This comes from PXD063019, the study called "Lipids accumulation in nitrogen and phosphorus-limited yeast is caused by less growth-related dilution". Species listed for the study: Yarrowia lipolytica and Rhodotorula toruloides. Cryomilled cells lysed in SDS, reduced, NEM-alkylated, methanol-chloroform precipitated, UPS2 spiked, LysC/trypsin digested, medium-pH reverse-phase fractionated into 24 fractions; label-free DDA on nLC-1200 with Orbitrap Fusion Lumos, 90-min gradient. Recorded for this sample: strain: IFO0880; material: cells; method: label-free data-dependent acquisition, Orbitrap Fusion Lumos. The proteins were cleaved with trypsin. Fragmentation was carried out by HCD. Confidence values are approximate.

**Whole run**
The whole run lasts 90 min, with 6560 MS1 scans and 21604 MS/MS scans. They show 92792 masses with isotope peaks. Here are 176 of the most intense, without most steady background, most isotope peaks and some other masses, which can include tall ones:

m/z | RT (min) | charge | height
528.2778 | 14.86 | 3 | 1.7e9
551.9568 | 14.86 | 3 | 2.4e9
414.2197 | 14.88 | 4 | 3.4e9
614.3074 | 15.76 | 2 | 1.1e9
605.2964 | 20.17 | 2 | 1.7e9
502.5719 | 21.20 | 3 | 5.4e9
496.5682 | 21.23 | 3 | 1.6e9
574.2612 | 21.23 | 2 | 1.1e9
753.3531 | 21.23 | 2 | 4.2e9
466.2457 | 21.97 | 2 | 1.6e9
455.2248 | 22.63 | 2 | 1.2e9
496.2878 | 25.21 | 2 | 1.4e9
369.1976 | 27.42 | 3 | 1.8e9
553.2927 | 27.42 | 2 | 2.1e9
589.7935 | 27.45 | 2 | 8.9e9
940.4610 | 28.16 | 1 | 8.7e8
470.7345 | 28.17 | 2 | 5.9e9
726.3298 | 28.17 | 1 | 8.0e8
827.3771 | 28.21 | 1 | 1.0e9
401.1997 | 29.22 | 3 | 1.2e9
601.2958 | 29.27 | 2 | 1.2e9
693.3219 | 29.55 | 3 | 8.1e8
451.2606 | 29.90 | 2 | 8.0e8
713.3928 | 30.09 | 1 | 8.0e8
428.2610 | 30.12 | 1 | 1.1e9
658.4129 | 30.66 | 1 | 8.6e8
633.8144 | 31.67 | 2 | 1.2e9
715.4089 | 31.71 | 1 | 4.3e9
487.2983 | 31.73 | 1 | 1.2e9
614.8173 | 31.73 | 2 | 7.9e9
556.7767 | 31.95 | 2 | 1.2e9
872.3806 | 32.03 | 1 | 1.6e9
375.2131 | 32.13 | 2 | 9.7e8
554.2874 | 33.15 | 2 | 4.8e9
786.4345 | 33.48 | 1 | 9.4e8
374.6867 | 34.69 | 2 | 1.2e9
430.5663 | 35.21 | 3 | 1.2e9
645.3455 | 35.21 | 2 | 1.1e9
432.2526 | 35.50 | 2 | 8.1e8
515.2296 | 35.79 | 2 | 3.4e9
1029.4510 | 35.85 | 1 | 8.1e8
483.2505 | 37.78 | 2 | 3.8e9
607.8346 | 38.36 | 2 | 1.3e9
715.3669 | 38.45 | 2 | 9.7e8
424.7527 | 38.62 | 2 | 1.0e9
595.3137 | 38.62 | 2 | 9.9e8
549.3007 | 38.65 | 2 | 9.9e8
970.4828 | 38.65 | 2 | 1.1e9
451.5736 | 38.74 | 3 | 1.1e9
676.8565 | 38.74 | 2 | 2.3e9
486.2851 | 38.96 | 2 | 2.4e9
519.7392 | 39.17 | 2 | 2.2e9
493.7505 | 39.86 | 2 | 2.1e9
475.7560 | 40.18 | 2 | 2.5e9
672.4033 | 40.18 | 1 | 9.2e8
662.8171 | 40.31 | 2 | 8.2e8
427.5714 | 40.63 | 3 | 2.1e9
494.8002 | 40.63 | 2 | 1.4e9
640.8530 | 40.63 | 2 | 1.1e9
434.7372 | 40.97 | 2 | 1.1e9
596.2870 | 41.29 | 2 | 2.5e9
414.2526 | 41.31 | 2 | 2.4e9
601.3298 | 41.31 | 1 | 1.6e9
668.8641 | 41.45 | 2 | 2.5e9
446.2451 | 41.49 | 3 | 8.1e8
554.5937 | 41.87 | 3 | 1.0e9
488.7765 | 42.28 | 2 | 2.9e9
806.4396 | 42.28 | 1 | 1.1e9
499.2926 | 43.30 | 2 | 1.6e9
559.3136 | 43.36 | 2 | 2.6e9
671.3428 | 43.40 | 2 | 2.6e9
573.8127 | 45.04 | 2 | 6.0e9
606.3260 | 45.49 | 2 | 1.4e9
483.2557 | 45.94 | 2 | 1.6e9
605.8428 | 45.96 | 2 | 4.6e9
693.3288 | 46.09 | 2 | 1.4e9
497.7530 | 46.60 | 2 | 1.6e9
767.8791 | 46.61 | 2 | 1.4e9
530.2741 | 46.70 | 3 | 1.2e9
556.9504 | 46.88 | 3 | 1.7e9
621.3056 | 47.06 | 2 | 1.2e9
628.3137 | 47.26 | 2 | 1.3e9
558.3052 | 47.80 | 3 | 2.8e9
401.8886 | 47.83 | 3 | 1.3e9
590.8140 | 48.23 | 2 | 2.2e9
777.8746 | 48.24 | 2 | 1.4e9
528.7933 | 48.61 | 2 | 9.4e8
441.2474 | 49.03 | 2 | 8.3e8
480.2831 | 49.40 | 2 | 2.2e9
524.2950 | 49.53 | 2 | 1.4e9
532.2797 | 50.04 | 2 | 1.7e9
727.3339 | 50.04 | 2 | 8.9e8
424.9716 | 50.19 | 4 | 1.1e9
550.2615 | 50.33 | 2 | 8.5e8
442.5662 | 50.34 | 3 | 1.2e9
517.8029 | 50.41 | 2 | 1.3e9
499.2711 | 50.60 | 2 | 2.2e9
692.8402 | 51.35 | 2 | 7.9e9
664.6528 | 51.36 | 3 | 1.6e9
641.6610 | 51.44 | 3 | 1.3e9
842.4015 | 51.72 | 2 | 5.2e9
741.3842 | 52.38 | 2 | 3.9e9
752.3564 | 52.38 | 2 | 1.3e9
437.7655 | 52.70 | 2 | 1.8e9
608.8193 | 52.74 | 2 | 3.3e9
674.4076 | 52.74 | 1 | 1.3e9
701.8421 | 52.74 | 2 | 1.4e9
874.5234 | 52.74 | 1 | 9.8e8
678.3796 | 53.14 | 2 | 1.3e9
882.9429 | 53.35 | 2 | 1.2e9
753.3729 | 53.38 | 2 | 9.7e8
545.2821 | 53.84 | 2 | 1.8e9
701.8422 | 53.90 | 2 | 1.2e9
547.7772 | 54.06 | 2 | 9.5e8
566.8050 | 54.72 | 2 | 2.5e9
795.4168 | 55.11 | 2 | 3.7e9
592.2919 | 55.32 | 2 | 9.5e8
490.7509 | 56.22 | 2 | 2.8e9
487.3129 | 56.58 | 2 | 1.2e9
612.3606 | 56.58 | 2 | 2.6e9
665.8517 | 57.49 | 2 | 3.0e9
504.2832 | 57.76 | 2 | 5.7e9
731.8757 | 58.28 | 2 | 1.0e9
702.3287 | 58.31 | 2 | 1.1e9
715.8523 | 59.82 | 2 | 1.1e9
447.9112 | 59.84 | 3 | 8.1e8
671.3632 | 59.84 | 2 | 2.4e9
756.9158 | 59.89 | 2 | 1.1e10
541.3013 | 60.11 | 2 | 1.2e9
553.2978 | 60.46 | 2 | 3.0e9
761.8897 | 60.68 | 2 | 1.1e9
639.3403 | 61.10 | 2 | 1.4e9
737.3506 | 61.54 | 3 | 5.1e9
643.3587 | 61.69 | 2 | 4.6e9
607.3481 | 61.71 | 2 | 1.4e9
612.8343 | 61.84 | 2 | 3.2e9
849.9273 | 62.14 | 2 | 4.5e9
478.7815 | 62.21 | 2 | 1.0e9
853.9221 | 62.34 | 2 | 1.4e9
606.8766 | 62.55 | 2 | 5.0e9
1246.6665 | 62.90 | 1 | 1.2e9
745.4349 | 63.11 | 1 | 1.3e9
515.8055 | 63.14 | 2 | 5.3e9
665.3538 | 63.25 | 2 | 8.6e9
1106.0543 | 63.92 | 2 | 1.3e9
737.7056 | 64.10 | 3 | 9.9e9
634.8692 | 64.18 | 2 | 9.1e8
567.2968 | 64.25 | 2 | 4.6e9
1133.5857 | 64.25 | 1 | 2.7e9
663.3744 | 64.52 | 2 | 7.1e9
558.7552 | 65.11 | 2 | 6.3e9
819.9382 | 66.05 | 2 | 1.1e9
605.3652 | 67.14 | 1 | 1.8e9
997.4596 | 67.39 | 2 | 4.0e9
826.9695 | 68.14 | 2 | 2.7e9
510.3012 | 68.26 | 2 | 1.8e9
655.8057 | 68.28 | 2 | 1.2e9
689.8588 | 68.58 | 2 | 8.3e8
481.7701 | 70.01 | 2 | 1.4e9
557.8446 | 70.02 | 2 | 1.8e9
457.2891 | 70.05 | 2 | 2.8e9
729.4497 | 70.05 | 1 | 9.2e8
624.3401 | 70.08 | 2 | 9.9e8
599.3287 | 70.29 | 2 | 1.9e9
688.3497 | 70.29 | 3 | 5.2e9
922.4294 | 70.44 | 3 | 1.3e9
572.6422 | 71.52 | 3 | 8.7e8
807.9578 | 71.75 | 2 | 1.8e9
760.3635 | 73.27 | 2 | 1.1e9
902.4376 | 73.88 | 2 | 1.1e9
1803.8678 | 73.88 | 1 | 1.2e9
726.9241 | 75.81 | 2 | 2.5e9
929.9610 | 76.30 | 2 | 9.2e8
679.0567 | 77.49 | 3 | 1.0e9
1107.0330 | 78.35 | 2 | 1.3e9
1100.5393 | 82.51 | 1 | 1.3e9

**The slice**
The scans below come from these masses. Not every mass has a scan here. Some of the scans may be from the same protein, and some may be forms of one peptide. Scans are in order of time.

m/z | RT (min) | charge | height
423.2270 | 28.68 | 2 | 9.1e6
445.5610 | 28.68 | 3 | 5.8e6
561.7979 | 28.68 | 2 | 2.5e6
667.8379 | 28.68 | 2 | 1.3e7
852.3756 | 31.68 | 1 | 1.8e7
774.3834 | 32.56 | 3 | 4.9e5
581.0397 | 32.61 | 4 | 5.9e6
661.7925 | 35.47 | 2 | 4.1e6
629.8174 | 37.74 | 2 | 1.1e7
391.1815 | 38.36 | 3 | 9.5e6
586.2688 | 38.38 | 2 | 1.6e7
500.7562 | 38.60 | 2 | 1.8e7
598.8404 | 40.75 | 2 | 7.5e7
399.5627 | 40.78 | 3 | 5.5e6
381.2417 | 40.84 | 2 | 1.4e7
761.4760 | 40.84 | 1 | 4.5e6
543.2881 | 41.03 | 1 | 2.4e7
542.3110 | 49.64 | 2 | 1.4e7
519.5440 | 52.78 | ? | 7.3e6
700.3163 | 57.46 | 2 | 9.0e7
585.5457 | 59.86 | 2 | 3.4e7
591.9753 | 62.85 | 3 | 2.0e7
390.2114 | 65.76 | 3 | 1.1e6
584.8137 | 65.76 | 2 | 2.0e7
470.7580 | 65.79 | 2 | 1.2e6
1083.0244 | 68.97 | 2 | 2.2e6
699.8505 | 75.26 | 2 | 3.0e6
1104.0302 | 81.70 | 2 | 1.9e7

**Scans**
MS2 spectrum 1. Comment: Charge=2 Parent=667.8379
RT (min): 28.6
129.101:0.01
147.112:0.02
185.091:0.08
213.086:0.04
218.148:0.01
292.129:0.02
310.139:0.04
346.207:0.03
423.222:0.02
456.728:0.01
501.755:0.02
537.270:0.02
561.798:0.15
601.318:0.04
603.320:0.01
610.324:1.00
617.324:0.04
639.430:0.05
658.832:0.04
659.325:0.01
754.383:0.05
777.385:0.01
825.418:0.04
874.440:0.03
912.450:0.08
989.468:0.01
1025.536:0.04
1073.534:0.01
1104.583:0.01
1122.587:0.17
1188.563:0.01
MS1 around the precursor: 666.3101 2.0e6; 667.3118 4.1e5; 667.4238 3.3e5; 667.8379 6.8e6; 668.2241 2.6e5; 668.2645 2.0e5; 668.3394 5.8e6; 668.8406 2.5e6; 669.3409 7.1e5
Ions assigned:
147.112 y1 +K
218.148 y2 +A
346.207 y3 +Q
617.324 y6 +GVD
754.383 y7 +H
825.418 y8 +A
912.450 y9 +S
456.728 y9++
1025.536 y10 +L
1122.587 y11 +P
561.798 y11++
610.324 y12++ +P
213.086 b2 +DP
310.139 b3 +P
423.222 b4 +L
874.440 b9
989.468 b10 +D
1188.563 b12 +QA
129.101 y1-H2O
1104.583 y11-H2O
601.318 y12-H2O++
292.129 b3-H2O
185.091 a2
658.832 prec-H2O++
659.325 prec-NH3++
603.320 internal PPLSAH
First choice: DPPLSAHGVDQAK (high)

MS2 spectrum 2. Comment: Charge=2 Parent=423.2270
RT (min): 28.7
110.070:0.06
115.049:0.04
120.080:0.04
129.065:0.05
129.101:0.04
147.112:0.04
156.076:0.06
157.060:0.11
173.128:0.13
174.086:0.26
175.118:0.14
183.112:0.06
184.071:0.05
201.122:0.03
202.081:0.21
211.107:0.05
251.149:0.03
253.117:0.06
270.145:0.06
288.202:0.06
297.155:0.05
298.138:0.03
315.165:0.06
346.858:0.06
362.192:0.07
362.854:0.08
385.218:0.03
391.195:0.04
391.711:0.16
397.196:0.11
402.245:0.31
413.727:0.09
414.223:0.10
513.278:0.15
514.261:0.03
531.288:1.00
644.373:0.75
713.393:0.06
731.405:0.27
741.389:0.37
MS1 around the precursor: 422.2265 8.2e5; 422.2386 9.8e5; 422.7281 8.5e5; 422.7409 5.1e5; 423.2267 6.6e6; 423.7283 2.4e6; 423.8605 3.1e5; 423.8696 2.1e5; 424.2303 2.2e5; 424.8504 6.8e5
Ions assigned:
175.118 y1 +R
288.202 y2 +L
402.245 y3 +N
531.288 y4 +E
644.373 y5 +L
731.405 y6 +S
202.081 b2 +NS
315.165 b3 +L
385.218 y3-NH3
513.278 y4-H2O
514.261 y4-NH3
713.393 y6-H2O
184.071 b2-H2O
297.155 b3-H2O
298.138 b3-NH3
174.086 a2
414.223 prec-H2O++
173.128 internal SL-CO
183.112 internal SL-H2O
201.122 internal SL
First choice: NSLENLR (fairly high)

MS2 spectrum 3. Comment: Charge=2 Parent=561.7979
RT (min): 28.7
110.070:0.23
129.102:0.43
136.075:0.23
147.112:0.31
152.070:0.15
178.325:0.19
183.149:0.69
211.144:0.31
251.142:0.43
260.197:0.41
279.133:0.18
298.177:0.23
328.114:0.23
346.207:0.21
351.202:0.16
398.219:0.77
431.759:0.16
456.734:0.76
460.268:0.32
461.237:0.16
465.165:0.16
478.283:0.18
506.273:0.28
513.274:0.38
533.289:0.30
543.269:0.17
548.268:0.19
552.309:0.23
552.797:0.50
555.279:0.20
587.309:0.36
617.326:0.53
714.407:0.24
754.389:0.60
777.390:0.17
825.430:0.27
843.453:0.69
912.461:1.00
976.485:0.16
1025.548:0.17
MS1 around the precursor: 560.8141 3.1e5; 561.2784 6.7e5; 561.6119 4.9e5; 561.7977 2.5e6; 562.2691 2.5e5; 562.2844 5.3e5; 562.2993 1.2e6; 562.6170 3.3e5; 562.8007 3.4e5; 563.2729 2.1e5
Against scan 1, the neutral mass is about 212.08 Da lighter. The two peak together, so the shorter may have broken off the longer in the ion source. Recurring here: that scan's y1, y3, y6, y7, y8, y9, y9++ and y10. Shifted by that mass: that scan's b4 to 211.144 (b2 here), b10 to 777.390 (b8 here), b12 to 976.485 (b10 here).
Ions assigned:
147.112 y1 +K
346.207 y3 +QA
461.237 y4 +D
617.326 y6 +GV
754.389 y7 +H
825.430 y8 +A
912.461 y9 +S
456.734 y9++
1025.548 y10 +L
513.274 y10++
211.144 b2 +PL
298.177 b3 +S
506.273 b5 +AH
777.390 b8 +GVD
976.485 b10 +QA
129.102 y1-H2O
543.269 y5-NH3
351.202 b4-H2O
183.149 a2
552.797 prec-H2O++
110.070 immonium H
First choice: PLSAHGVDQAK (high)

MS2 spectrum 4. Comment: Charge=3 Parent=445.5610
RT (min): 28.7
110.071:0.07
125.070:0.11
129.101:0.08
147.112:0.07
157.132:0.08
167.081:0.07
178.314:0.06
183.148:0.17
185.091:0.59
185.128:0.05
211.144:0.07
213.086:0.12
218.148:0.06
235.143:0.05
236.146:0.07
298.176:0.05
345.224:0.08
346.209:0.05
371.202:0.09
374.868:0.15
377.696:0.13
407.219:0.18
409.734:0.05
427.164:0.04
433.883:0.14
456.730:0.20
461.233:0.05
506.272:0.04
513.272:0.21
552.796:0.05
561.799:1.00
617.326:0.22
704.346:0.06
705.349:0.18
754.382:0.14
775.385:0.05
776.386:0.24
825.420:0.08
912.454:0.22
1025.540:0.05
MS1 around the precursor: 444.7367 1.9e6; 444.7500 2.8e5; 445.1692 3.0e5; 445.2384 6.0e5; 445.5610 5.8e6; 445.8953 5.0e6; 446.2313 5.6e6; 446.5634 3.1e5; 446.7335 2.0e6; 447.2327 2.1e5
Same neutral mass as scan 1, in a different charge state and at about the same time. Shared peaks include that scan's y3, y6, y7, y8, y9, y9++, y10 and y11++.
Ions assigned:
147.112 y1 +K
218.148 y2 +A
346.209 y3 +Q
461.233 y4 +D
617.326 y6 +GV
754.382 y7 +H
377.696 y7++
825.420 y8 +A
912.454 y9 +S
456.730 y9++
1025.540 y10 +L
513.272 y10++
561.799 y11++ +P
374.868 y11+++
407.219 y12+++ +P
213.086 b2 +DP
129.101 y1-H2O
552.796 y11-H2O++
185.091 a2
183.148 internal PL-CO
211.144 internal PL
298.176 internal PLS
506.272 internal PLSAH
110.071 immonium H
First choice: DPPLSAHGVDQAK (high)

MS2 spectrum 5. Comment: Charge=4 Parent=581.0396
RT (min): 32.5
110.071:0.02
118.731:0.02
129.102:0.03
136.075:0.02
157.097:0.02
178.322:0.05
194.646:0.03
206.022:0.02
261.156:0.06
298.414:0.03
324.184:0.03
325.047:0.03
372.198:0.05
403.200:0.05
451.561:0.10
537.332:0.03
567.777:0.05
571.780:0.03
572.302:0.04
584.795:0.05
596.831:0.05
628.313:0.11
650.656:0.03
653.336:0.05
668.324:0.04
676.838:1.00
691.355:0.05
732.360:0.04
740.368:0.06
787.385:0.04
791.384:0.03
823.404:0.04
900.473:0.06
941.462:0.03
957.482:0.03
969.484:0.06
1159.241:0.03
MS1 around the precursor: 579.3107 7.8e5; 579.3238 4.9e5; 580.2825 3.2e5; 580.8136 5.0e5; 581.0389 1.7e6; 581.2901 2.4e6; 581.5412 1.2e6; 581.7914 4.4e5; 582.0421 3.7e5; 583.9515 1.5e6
Ions assigned:
691.355 y6
584.795 y10++
628.313 y11++ +S
676.838 y12++ +P
451.561 y12+++
791.384 y14++ +TQ
650.656 y18+++
372.198 b3 +SRQ
653.336 b6 +PPS
740.368 b7 +S
969.484 b9 +TQ
668.324 y12-NH3++
732.360 y13-NH3++
823.404 b8-H2O
First choice: SRQPPSSTQPSSSFRPGSFQR (fairly high)

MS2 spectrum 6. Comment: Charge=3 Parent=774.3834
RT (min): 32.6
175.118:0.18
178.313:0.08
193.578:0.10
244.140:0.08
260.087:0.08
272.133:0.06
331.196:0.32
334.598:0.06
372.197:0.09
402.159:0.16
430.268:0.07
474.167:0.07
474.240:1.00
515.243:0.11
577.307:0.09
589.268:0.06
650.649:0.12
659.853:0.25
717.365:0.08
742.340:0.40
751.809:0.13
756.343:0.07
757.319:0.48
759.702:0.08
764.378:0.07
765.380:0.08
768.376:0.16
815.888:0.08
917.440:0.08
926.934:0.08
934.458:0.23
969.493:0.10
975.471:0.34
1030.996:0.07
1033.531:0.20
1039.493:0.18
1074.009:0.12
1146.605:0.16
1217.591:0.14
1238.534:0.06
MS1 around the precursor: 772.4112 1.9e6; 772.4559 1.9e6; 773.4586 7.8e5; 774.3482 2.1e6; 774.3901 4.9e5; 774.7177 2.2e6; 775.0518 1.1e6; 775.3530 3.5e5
Same neutral mass as scan 5, in a different charge state and at about the same time. Recurring here: scan 5's b3, b9 and y18+++.
Ions assigned:
175.118 y1 +R
926.934 y17++
975.471 y18++ +P
650.649 y18+++
1039.493 y19++ +Q
244.140 b2 +SR
372.197 b3 +Q
969.493 b9
815.888 b15++
1074.009 b20++
1030.996 y19-NH3++
768.376 prec-H2O+++
First choice: SRQPPSSTQPSSSFRPGSFQR (fairly high)

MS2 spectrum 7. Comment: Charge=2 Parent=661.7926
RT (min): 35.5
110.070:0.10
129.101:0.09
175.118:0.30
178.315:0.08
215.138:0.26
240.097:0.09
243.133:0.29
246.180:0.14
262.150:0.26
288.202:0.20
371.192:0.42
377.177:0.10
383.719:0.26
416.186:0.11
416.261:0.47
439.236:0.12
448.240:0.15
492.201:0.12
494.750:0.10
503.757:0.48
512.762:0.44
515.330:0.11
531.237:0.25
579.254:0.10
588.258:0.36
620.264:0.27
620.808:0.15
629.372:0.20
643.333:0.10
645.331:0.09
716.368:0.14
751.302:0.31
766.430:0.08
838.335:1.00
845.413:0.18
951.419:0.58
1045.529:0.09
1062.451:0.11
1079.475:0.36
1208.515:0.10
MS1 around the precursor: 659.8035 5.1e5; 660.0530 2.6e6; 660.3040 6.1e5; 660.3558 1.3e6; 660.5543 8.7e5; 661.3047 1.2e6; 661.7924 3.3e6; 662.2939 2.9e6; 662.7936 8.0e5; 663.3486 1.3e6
Ions assigned:
175.118 y1 +R
288.202 y2 +L
416.261 y3 +Q
515.330 y4 +V
629.372 y5 +N
766.430 y6 +H
383.719 y6++
448.240 y7++ +E
512.762 y8++ +E
588.258 y9++ +C[Trioxidation]
439.236 y7-H2O++
503.757 y8-H2O++
579.254 y9-H2O++
110.070 immonium H
First choice: FC[Trioxidation]EEHNVQLR (fairly high)

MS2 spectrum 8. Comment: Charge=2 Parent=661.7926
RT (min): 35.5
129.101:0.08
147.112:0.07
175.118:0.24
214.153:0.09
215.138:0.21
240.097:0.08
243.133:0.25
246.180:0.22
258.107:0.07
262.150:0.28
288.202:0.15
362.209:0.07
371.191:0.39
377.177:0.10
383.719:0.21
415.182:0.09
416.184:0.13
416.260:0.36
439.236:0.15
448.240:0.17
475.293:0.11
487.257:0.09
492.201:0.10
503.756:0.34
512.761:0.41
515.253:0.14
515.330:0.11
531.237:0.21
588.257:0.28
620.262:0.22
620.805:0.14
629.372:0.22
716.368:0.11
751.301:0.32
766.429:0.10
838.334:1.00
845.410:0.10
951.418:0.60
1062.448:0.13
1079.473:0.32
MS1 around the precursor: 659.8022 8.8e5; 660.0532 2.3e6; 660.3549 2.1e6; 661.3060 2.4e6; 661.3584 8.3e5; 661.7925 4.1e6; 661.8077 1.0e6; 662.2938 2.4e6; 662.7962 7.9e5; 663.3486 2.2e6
Same precursor as scan 7 and at about the same time. The peaks in common include that scan's y3, y4, y5, y6, y6++, y7++, y8++ and y9++.
Ions assigned:
175.118 y1 +R
288.202 y2 +L
416.260 y3 +Q
515.330 y4 +V
629.372 y5 +N
766.429 y6 +H
383.719 y6++
448.240 y7++ +E
512.761 y8++ +E
588.257 y9++ +C[Trioxidation]
439.236 y7-H2O++
503.756 y8-H2O++
First choice: FC[Trioxidation]EEHNVQLR (fairly high)

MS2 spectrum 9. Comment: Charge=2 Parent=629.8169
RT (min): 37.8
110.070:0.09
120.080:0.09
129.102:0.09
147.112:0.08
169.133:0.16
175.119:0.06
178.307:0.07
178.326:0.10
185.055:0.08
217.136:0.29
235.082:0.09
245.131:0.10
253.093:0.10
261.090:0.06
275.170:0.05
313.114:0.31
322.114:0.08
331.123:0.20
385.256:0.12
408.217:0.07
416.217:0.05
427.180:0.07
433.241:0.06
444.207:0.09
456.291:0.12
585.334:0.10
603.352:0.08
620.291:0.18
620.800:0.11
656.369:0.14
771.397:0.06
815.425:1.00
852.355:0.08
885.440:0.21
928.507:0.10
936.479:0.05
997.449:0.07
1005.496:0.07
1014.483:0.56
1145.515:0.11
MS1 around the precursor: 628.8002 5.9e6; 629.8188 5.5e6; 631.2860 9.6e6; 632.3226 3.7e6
Ions assigned:
147.112 y1 +K
275.170 y2 +Q
433.241 y4 +AS
603.352 y6 +AV
815.425 y8 +PD
408.217 y8++
928.507 y9 +L
331.123 b3 +DSQ
444.207 b4 +L
129.102 y1-H2O
416.217 y4-NH3
585.334 y6-H2O
185.055 b2-H2O
313.114 b3-H2O
427.180 b4-NH3
First choice: DSQLPDAVASQK (high)
Probably co-isolated: IMENDAEAPIR (2+, m/z 629.81): y1 175.119, b2 245.131, y3 385.256, y4 456.291, y6 656.369, y7 771.397, y8 885.440, y9 1014.483, y10 1145.515

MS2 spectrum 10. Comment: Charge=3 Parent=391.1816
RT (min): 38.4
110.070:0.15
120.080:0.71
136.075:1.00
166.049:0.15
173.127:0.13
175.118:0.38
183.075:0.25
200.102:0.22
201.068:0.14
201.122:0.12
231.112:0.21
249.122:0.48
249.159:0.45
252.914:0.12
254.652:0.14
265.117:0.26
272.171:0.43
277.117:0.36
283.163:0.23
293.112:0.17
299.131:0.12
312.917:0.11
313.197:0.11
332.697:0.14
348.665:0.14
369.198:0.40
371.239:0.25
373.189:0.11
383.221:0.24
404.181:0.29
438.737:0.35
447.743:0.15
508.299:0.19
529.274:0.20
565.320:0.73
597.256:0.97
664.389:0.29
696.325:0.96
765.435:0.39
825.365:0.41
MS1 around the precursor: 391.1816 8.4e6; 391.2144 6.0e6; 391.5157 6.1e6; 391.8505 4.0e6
Ions assigned:
175.118 y1 +R
369.198 y3 +GH
597.256 y4 +C[Nethylmaleimide]
299.131 y4++
696.325 y5 +V
348.665 y5++
825.365 y6 +E
200.102 b2 +AQ
404.181 y6-H2O++
183.075 b2-NH3
110.070 immonium H
120.080 immonium F
First choice: AQFEVC[Nethylmaleimide]GHR (high)

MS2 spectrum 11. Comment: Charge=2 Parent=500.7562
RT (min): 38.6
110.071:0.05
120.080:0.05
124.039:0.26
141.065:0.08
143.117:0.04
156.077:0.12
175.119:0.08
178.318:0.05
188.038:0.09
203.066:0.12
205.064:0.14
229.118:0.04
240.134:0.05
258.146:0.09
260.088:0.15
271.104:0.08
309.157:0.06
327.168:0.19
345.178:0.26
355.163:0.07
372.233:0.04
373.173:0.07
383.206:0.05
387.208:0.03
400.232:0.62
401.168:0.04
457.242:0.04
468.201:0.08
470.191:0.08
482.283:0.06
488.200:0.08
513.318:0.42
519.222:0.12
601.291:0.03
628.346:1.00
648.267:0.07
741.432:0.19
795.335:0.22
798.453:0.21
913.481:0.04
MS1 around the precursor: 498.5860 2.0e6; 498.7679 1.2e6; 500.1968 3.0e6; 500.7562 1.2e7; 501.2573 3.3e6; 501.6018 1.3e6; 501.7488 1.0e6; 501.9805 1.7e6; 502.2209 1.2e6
Ions assigned:
175.119 y1 +R
400.232 y3 +PQ
513.318 y4 +L
628.346 y5 +D
741.432 y6 +I
798.453 y7 +G
913.481 y8 +N[Deamidated]
457.242 y8++
203.066 b2 +SN[Deamidated]
260.088 b3 +G
373.173 b4 +I
488.200 b5 +D
601.291 b6 +L
383.206 y3-NH3
355.163 b4-H2O
470.191 b5-H2O
345.178 a4
229.118 internal ID
401.168 internal N[Deamidated]GID
First choice: SN[Deamidated]GIDLPQR (high)

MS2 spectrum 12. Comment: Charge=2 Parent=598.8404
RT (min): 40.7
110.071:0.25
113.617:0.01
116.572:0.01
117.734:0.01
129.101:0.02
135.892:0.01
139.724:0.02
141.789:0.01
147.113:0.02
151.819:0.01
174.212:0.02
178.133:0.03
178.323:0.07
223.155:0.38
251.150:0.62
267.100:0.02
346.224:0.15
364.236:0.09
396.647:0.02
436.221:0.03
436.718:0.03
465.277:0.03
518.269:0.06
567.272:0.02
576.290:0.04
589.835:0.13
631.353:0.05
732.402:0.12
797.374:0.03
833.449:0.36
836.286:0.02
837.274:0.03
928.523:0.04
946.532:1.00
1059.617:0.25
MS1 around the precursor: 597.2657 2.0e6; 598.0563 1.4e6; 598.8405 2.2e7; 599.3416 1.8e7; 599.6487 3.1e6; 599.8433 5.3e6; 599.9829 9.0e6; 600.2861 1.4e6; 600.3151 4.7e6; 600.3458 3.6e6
Ions assigned:
518.269 y5
631.353 y6 +L
732.402 y7 +T
833.449 y8 +T
946.532 y9 +L
1059.617 y10 +L
251.150 b2 +HL
364.236 b3 +L
928.523 y9-H2O
346.224 b3-H2O
223.155 a2
589.835 prec-H2O++
110.071 immonium H
First choice: HLLTTLANTGR (high)

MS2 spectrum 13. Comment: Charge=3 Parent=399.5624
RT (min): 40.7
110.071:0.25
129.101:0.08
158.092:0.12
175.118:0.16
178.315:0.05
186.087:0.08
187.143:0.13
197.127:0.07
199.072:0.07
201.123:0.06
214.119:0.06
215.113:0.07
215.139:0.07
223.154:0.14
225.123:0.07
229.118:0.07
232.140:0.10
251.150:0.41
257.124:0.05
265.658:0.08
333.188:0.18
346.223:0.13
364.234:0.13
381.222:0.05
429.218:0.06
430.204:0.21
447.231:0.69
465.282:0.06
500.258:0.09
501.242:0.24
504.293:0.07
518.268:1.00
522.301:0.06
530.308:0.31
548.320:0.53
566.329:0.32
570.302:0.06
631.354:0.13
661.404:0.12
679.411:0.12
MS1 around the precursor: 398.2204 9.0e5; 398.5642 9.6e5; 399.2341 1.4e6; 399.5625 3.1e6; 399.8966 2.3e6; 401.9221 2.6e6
Same neutral mass as scan 12, in a different charge state and at about the same time. Shared peaks include scan 12's b2, b3, y5 and y6.
Ions assigned:
175.118 y1 +R
232.140 y2 +G
333.188 y3 +T
447.231 y4 +N
518.268 y5 +A
631.354 y6 +L
530.308 y10++
251.150 b2 +HL
364.234 b3 +L
465.282 b4 +T
566.329 b5 +T
679.411 b6 +L
158.092 y1-NH3
215.113 y2-NH3
429.218 y4-H2O
430.204 y4-NH3
500.258 y5-H2O
501.242 y5-NH3
346.223 b3-H2O
548.320 b5-H2O
661.404 b6-H2O
223.154 a2
186.087 internal AN
187.143 internal LT-CO
197.127 internal LT-H2O
215.139 internal LT
110.071 immonium H
First choice: HLLTTLANTGR (high)

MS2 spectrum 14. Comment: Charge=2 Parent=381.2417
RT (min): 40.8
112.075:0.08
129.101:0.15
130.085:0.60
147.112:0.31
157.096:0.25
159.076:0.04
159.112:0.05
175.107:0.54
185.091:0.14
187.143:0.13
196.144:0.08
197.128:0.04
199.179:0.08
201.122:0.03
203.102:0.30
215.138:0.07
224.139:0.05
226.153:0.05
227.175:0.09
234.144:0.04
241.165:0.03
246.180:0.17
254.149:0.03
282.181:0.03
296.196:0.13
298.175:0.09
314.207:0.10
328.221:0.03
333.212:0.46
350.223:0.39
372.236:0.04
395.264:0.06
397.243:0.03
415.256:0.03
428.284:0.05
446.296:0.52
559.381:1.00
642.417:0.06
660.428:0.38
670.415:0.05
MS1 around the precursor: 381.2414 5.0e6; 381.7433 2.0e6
Ions assigned:
147.112 y1 +K
246.180 y2 +V
333.212 y3 +S
446.296 y4 +L
559.381 y5 +L
660.428 y6 +T
203.102 b2 +TT
129.101 y1-H2O
130.085 y1-NH3
428.284 y4-H2O
215.138 y4-NH3++
642.417 y6-H2O
185.091 b2-H2O
298.175 b3-H2O
175.107 a2
372.236 prec-H2O++
199.179 internal LL-CO
201.122 internal LS
227.175 internal LL
296.196 internal LLS-H2O
314.207 internal LLS
328.221 internal TLL
415.256 internal TLLS
First choice: TTLLSVK (high)

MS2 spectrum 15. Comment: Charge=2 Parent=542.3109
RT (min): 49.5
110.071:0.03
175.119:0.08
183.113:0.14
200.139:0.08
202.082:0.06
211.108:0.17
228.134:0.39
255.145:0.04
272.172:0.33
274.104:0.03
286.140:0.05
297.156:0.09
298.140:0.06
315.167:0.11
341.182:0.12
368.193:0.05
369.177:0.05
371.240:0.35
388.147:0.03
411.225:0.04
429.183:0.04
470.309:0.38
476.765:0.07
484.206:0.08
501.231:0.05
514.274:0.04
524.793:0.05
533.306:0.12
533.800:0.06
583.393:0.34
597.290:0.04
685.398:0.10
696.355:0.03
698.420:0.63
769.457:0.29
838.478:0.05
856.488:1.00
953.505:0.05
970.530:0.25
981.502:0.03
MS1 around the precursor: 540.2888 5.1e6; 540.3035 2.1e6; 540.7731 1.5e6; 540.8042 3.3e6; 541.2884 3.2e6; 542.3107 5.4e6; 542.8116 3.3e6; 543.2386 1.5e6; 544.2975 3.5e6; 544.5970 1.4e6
Ions assigned:
175.119 y1 +R
272.172 y2 +P
371.240 y3 +V
470.309 y4 +V
583.393 y5 +L
698.420 y6 +D
769.457 y7 +A
856.488 y8 +S
970.530 y9 +N
228.134 b2 +LN
315.167 b3 +S
501.231 b5 +AD
255.145 y2-NH3
838.478 y8-H2O
953.505 y9-NH3
476.765 y9-H2O++
211.108 b2-NH3
297.156 b3-H2O
298.140 b3-NH3
368.193 b4-H2O
369.177 b4-NH3
484.206 b5-NH3
597.290 b6-NH3
696.355 b7-NH3
200.139 a2
533.306 prec-H2O++
533.800 prec-NH3++
202.082 internal NS
274.104 internal SAD
388.147 internal NSAD
First choice: LNSADLVVPR (high)

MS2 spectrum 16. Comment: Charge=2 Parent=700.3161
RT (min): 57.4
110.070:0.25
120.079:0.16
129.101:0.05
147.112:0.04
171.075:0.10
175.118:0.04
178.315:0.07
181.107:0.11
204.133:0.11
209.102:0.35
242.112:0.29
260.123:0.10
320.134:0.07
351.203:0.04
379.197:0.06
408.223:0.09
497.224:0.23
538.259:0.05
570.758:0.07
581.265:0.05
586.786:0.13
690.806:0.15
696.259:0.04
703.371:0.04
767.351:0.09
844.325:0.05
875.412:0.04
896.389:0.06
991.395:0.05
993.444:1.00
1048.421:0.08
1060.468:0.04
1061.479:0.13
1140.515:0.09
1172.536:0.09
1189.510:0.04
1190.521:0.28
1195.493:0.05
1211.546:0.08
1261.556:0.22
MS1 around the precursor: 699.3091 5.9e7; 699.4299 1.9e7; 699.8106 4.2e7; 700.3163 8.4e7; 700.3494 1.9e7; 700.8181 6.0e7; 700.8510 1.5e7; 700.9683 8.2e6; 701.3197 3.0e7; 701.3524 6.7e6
Ions assigned:
175.118 y1 +R
581.265 y4 +YQD
767.351 y5 +W
896.389 y6 +E
993.444 y7 +P
497.224 y7++
1140.515 y8 +F
570.758 y8++
1211.546 y9 +A
260.123 b3 +STA
171.075 b2-H2O
242.112 b3-H2O
120.079 immonium F
First choice: STAFPEWYQDR (high)
Probably co-isolated: HAEGEGDFFGFGK (2+, m/z 699.31): y1 147.112, y2 204.133, b2 209.102, y3 351.203, y4 408.223, b7 696.259, y10 1060.468, y11 1189.510

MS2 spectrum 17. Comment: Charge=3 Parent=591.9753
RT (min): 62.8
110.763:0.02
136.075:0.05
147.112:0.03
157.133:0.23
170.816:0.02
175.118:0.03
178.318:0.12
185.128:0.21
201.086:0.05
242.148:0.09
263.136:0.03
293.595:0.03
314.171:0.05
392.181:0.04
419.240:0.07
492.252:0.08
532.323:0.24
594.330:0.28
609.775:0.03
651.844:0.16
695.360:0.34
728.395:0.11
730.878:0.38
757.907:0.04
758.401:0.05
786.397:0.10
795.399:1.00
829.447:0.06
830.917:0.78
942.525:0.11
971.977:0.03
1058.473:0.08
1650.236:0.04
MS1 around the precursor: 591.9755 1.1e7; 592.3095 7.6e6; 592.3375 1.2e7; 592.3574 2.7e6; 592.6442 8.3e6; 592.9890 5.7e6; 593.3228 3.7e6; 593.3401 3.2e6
Ions assigned:
175.118 y1 +R
419.240 y3 +PF
532.323 y4 +I
594.330 y10++
651.844 y11++ +N[Deamidated]
695.360 y12++ +S
730.878 y13++ +A
795.399 y14++ +E
830.917 y15++ +A
185.128 b2 +IA
314.171 b3 +E
786.397 y14-H2O++
392.181 b8-NH3++
157.133 a2
201.086 internal AE
First choice: IAEASN[Deamidated]GRVEVDIPFR (high)

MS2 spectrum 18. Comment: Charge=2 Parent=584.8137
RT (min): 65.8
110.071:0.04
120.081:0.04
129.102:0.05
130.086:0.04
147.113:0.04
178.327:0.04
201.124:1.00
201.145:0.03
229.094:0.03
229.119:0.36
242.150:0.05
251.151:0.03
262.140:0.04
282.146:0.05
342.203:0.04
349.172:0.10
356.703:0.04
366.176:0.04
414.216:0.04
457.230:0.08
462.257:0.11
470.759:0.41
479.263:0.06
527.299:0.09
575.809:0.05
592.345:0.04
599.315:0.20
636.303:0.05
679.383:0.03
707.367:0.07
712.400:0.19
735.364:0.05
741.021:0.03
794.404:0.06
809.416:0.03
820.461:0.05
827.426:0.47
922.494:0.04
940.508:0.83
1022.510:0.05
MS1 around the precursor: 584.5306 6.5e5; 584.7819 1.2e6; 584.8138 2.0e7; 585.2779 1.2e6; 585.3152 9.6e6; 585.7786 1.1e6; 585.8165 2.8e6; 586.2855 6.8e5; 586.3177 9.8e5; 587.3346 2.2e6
Ions assigned:
147.113 y1 +K
262.140 y2 +D
349.172 y3 +S
462.257 y4 +L
599.315 y5 +H
712.400 y6 +L
356.703 y6++
827.426 y7 +D
414.216 y7++
940.508 y8 +L
470.759 y8++
527.299 y9++ +I
229.119 b2 +DI
342.203 b3 +L
457.230 b4 +D
707.367 b6 +LH
820.461 b7 +L
1022.510 b9 +SD
129.102 y1-H2O
130.086 y1-NH3
809.416 y7-H2O
922.494 y8-H2O
201.124 a2
575.809 prec-H2O++
251.151 internal LH
366.176 internal DLH
479.263 internal LDLH
110.071 immonium H
First choice: DILDLHLSDK (high)

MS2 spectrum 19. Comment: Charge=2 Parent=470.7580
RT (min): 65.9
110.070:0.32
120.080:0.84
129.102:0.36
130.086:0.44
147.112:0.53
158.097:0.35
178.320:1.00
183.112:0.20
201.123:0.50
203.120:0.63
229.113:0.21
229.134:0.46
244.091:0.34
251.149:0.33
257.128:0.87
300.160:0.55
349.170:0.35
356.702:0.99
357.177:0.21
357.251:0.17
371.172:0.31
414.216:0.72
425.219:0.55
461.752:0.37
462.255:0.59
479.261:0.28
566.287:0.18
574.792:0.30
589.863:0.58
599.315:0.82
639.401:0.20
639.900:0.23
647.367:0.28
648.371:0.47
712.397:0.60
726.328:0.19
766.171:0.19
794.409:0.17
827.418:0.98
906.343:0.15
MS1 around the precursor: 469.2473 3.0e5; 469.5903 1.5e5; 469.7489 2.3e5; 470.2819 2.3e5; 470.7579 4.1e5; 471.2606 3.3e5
Compared with scan 18, this peptide measures about 228.11 Da lighter. The peaks in common include that scan's y1, y3, y4, y5, y6, y6++, y7 and y7++. Shifted by that mass: that scan's b6 to 479.261 (b4 here), b9 to 794.409 (b7 here).
Ions assigned:
147.112 y1 +K
349.170 y3 +SD
462.255 y4 +L
599.315 y5 +H
300.160 y5++
712.397 y6 +L
356.702 y6++
827.418 y7 +D
414.216 y7++
479.261 b4
794.409 b7 +LSD
129.102 y1-H2O
130.086 y1-NH3
201.123 a2
461.752 prec-H2O++
251.149 internal LH
110.070 immonium H
First choice: LDLHLSDK (high)

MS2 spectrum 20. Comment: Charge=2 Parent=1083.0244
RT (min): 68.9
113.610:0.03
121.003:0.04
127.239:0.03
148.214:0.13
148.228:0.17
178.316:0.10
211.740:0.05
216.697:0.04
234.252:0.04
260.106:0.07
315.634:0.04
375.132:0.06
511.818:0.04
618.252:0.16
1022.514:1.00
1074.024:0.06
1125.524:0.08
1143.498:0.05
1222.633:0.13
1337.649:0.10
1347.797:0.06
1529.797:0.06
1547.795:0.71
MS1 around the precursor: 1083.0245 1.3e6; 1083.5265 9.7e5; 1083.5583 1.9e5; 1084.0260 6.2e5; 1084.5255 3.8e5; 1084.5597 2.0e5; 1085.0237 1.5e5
Ions assigned:
1022.514 y9
1222.633 y11 +SI
1337.649 y12 +D
1547.795 y14 +PI
618.252 b6
1529.797 y14-H2O
1125.524 b11-H2O
1074.024 prec-H2O++
260.106 internal MQ
375.132 internal MQD
First choice: AAMQDTPIDSIPQAYDTVTK (low)

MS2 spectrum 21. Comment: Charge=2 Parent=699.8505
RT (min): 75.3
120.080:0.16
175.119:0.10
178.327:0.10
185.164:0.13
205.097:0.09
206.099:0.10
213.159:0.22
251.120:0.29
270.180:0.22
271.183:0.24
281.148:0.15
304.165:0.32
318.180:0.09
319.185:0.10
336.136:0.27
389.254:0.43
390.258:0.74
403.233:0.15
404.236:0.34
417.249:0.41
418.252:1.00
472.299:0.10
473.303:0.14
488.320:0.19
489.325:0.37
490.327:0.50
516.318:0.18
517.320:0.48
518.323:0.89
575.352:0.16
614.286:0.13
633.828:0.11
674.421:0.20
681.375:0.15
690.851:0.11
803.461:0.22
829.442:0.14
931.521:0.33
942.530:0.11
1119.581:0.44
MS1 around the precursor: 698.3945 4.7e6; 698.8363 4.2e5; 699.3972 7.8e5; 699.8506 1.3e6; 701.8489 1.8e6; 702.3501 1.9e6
Ions assigned:
175.119 y1 +R
488.320 y4 +TLV
575.352 y5 +S
674.421 y6 +V
803.461 y7 +E
931.521 y8 +Q
1119.581 y10 +GM
633.828 y11++ +F
336.136 b3 +MFG
251.120 a2
120.080 immonium F
First choice: MFGMQEVSTLVR at M+1 (high)

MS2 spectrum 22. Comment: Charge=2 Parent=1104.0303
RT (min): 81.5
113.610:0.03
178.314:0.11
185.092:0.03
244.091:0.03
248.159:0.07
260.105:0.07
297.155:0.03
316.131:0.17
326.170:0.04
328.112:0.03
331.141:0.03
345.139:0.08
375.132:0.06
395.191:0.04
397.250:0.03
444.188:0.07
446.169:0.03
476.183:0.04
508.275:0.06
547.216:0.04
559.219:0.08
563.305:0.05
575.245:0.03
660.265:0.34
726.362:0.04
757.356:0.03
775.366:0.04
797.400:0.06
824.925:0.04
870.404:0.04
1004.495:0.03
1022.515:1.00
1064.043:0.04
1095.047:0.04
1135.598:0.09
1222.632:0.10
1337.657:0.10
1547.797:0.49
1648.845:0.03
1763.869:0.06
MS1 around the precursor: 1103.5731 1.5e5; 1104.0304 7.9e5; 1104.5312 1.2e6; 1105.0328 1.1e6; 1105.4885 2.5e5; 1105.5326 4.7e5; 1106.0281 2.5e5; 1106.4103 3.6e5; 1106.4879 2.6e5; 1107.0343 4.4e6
Ions assigned:
248.159 y2 +TK
563.305 y5 +DTV
726.362 y6 +Y
797.400 y7 +A
1022.515 y9 +PQ
1135.598 y10 +I
1222.632 y11 +S
1337.657 y12 +D
1547.797 y14 +PI
1648.845 y15 +T
824.925 y15++
1763.869 y16 +D
185.092 b2 +[Acetyl]-AA
316.131 b3 +M
444.188 b4 +Q
559.219 b5 +D
660.265 b6 +T
870.404 b8 +PI
1004.495 y9-H2O
244.091 internal QD
260.105 internal MQ
297.155 internal PQA
326.170 internal PID
331.141 internal AMQ
345.139 internal QDT
375.132 internal MQD
446.169 internal AMQD
476.183 internal MQDT
575.245 internal PQAYD
First choice: [Acetyl]-AAMQDTPIDSIPQAYDTVTK (high)

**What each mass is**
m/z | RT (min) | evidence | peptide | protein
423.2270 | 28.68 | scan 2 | NSLENLR | BY PROTMAP: gi|342319027|gb|EGU10979.1| Other/SCY1 protein kinase [Rhodotorula glutinis ATCC 204091] (A0A0K3CTW3)
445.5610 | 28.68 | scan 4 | DPPLSAHGVDQAK | RHTO0S14e05160g1_1 (A0A061BKN3)
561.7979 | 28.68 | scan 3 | PLSAHGVDQAK | RHTO0S14e05160g1_1 (A0A061BKN3)
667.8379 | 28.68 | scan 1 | DPPLSAHGVDQAK | RHTO0S14e05160g1_1 (A0A061BKN3)
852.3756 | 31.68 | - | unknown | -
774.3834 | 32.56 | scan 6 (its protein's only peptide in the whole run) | SRQPPSSTQPSSSFRPGSFQR | Proteophosphoglycan ppg4 (A0A2T0A1C1) (rests on one peptide)
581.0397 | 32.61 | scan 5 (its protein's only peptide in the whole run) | SRQPPSSTQPSSSFRPGSFQR | Proteophosphoglycan ppg4 (A0A2T0A1C1) (rests on one peptide)
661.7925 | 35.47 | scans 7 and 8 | FC[Trioxidation]EEHNVQLR | Glycosyltransferase family 90 protein (A0A2T0A023)
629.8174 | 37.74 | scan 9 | DSQLPDAVASQK | FACT complex subunit (A0A2T0ABX2)
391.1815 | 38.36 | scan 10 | AQFEVC[Nethylmaleimide]GHR | Alpha-mannosidase (A0A0K3CRH4)
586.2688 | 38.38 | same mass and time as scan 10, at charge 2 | AQFEVC[Nethylmaleimide]GHR | Alpha-mannosidase (A0A0K3CRH4)
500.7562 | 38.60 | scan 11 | SN[Deamidated]GIDLPQR | Uncharacterized protein (A0A2T0A7K0)
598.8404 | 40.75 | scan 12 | HLLTTLANTGR | Uncharacterized protein (A0A2T0A7K0)
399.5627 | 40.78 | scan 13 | HLLTTLANTGR | Uncharacterized protein (A0A2T0A7K0)
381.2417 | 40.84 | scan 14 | TTLLSVK | BY PROTMAP: gi|342319027|gb|EGU10979.1| Other/SCY1 protein kinase [Rhodotorula glutinis ATCC 204091] (A0A0K3CTW3)
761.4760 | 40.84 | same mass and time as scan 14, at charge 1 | TTLLSVK | BY PROTMAP: gi|342319027|gb|EGU10979.1| Other/SCY1 protein kinase [Rhodotorula glutinis ATCC 204091] (A0A0K3CTW3)
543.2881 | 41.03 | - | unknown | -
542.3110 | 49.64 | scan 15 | LNSADLVVPR | Alpha-mannosidase (A0A0K3CRH4)
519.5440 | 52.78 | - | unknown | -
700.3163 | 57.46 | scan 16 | STAFPEWYQDR | Glycosyltransferase family 90 protein (A0A2T0A023)
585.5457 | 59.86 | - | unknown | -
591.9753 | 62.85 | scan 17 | IAEASN[Deamidated]GRVEVDIPFR | FACT complex subunit (A0A2T0ABX2)
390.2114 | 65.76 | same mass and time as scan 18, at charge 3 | DILDLHLSDK | Uncharacterized protein (A0A2T0A7K0)
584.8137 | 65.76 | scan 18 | DILDLHLSDK | Uncharacterized protein (A0A2T0A7K0)
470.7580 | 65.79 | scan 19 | LDLHLSDK | Uncharacterized protein (A0A2T0A7K0)
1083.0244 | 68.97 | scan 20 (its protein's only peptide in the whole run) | AAMQDTPIDSIPQAYDTVTK (uncertain) | Aldehyde dehydrogenase (A0A061BG46), if the peptide is right (rests on one peptide)
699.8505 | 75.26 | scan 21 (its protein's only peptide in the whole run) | MFGMQEVSTLVR at M+1 | Uncharacterized protein (A0A0K3CL95) (rests on one peptide)
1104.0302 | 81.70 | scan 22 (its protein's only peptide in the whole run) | [Acetyl]-AAMQDTPIDSIPQAYDTVTK | Aldehyde dehydrogenase (A0A061BG46) (rests on one peptide)

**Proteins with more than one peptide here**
- Scans 1, 3 and 4: 2 peptides of RHTO0S14e05160g1_1 (RHTO0S_14e05160g, A0A061BKN3). These scans cover residues 31-43 of its 334 residues.
- Scans 2 and 14: 2 peptides of BY PROTMAP: gi|342319027|gb|EGU10979.1| Other/SCY1 protein kinase [Rhodotorula glutinis ATCC 204091] (FGENESH: predicted gene_14.87, A0A0K3CTW3). These scans cover residues 287-293 and 517-523 of its 1803 residues.
- Scans 7, 8 and 16: 2 peptides of Glycosyltransferase family 90 protein (AAT19DRAFT_10214, A0A2T0A023). These scans cover residues 258-267 and 641-651 of its 741 residues.
- Scans 9 and 17: 2 peptides of FACT complex subunit (AAT19DRAFT_13541, A0A2T0ABX2). These scans cover residues 508-519 and 774-789 of its 1009 residues.
- Scans 10 and 15: 2 peptides of Alpha-mannosidase (FGENESH: predicted gene_17.6, A0A0K3CRH4). These scans cover residues 197-206 and 936-944 of its 1145 residues.
- Scans 11, 12, 13, 18 and 19: 4 peptides of Uncharacterized protein (AAT19DRAFT_15463, A0A2T0A7K0). These scans cover residues 41-51 and 547-565 of its 721 residues.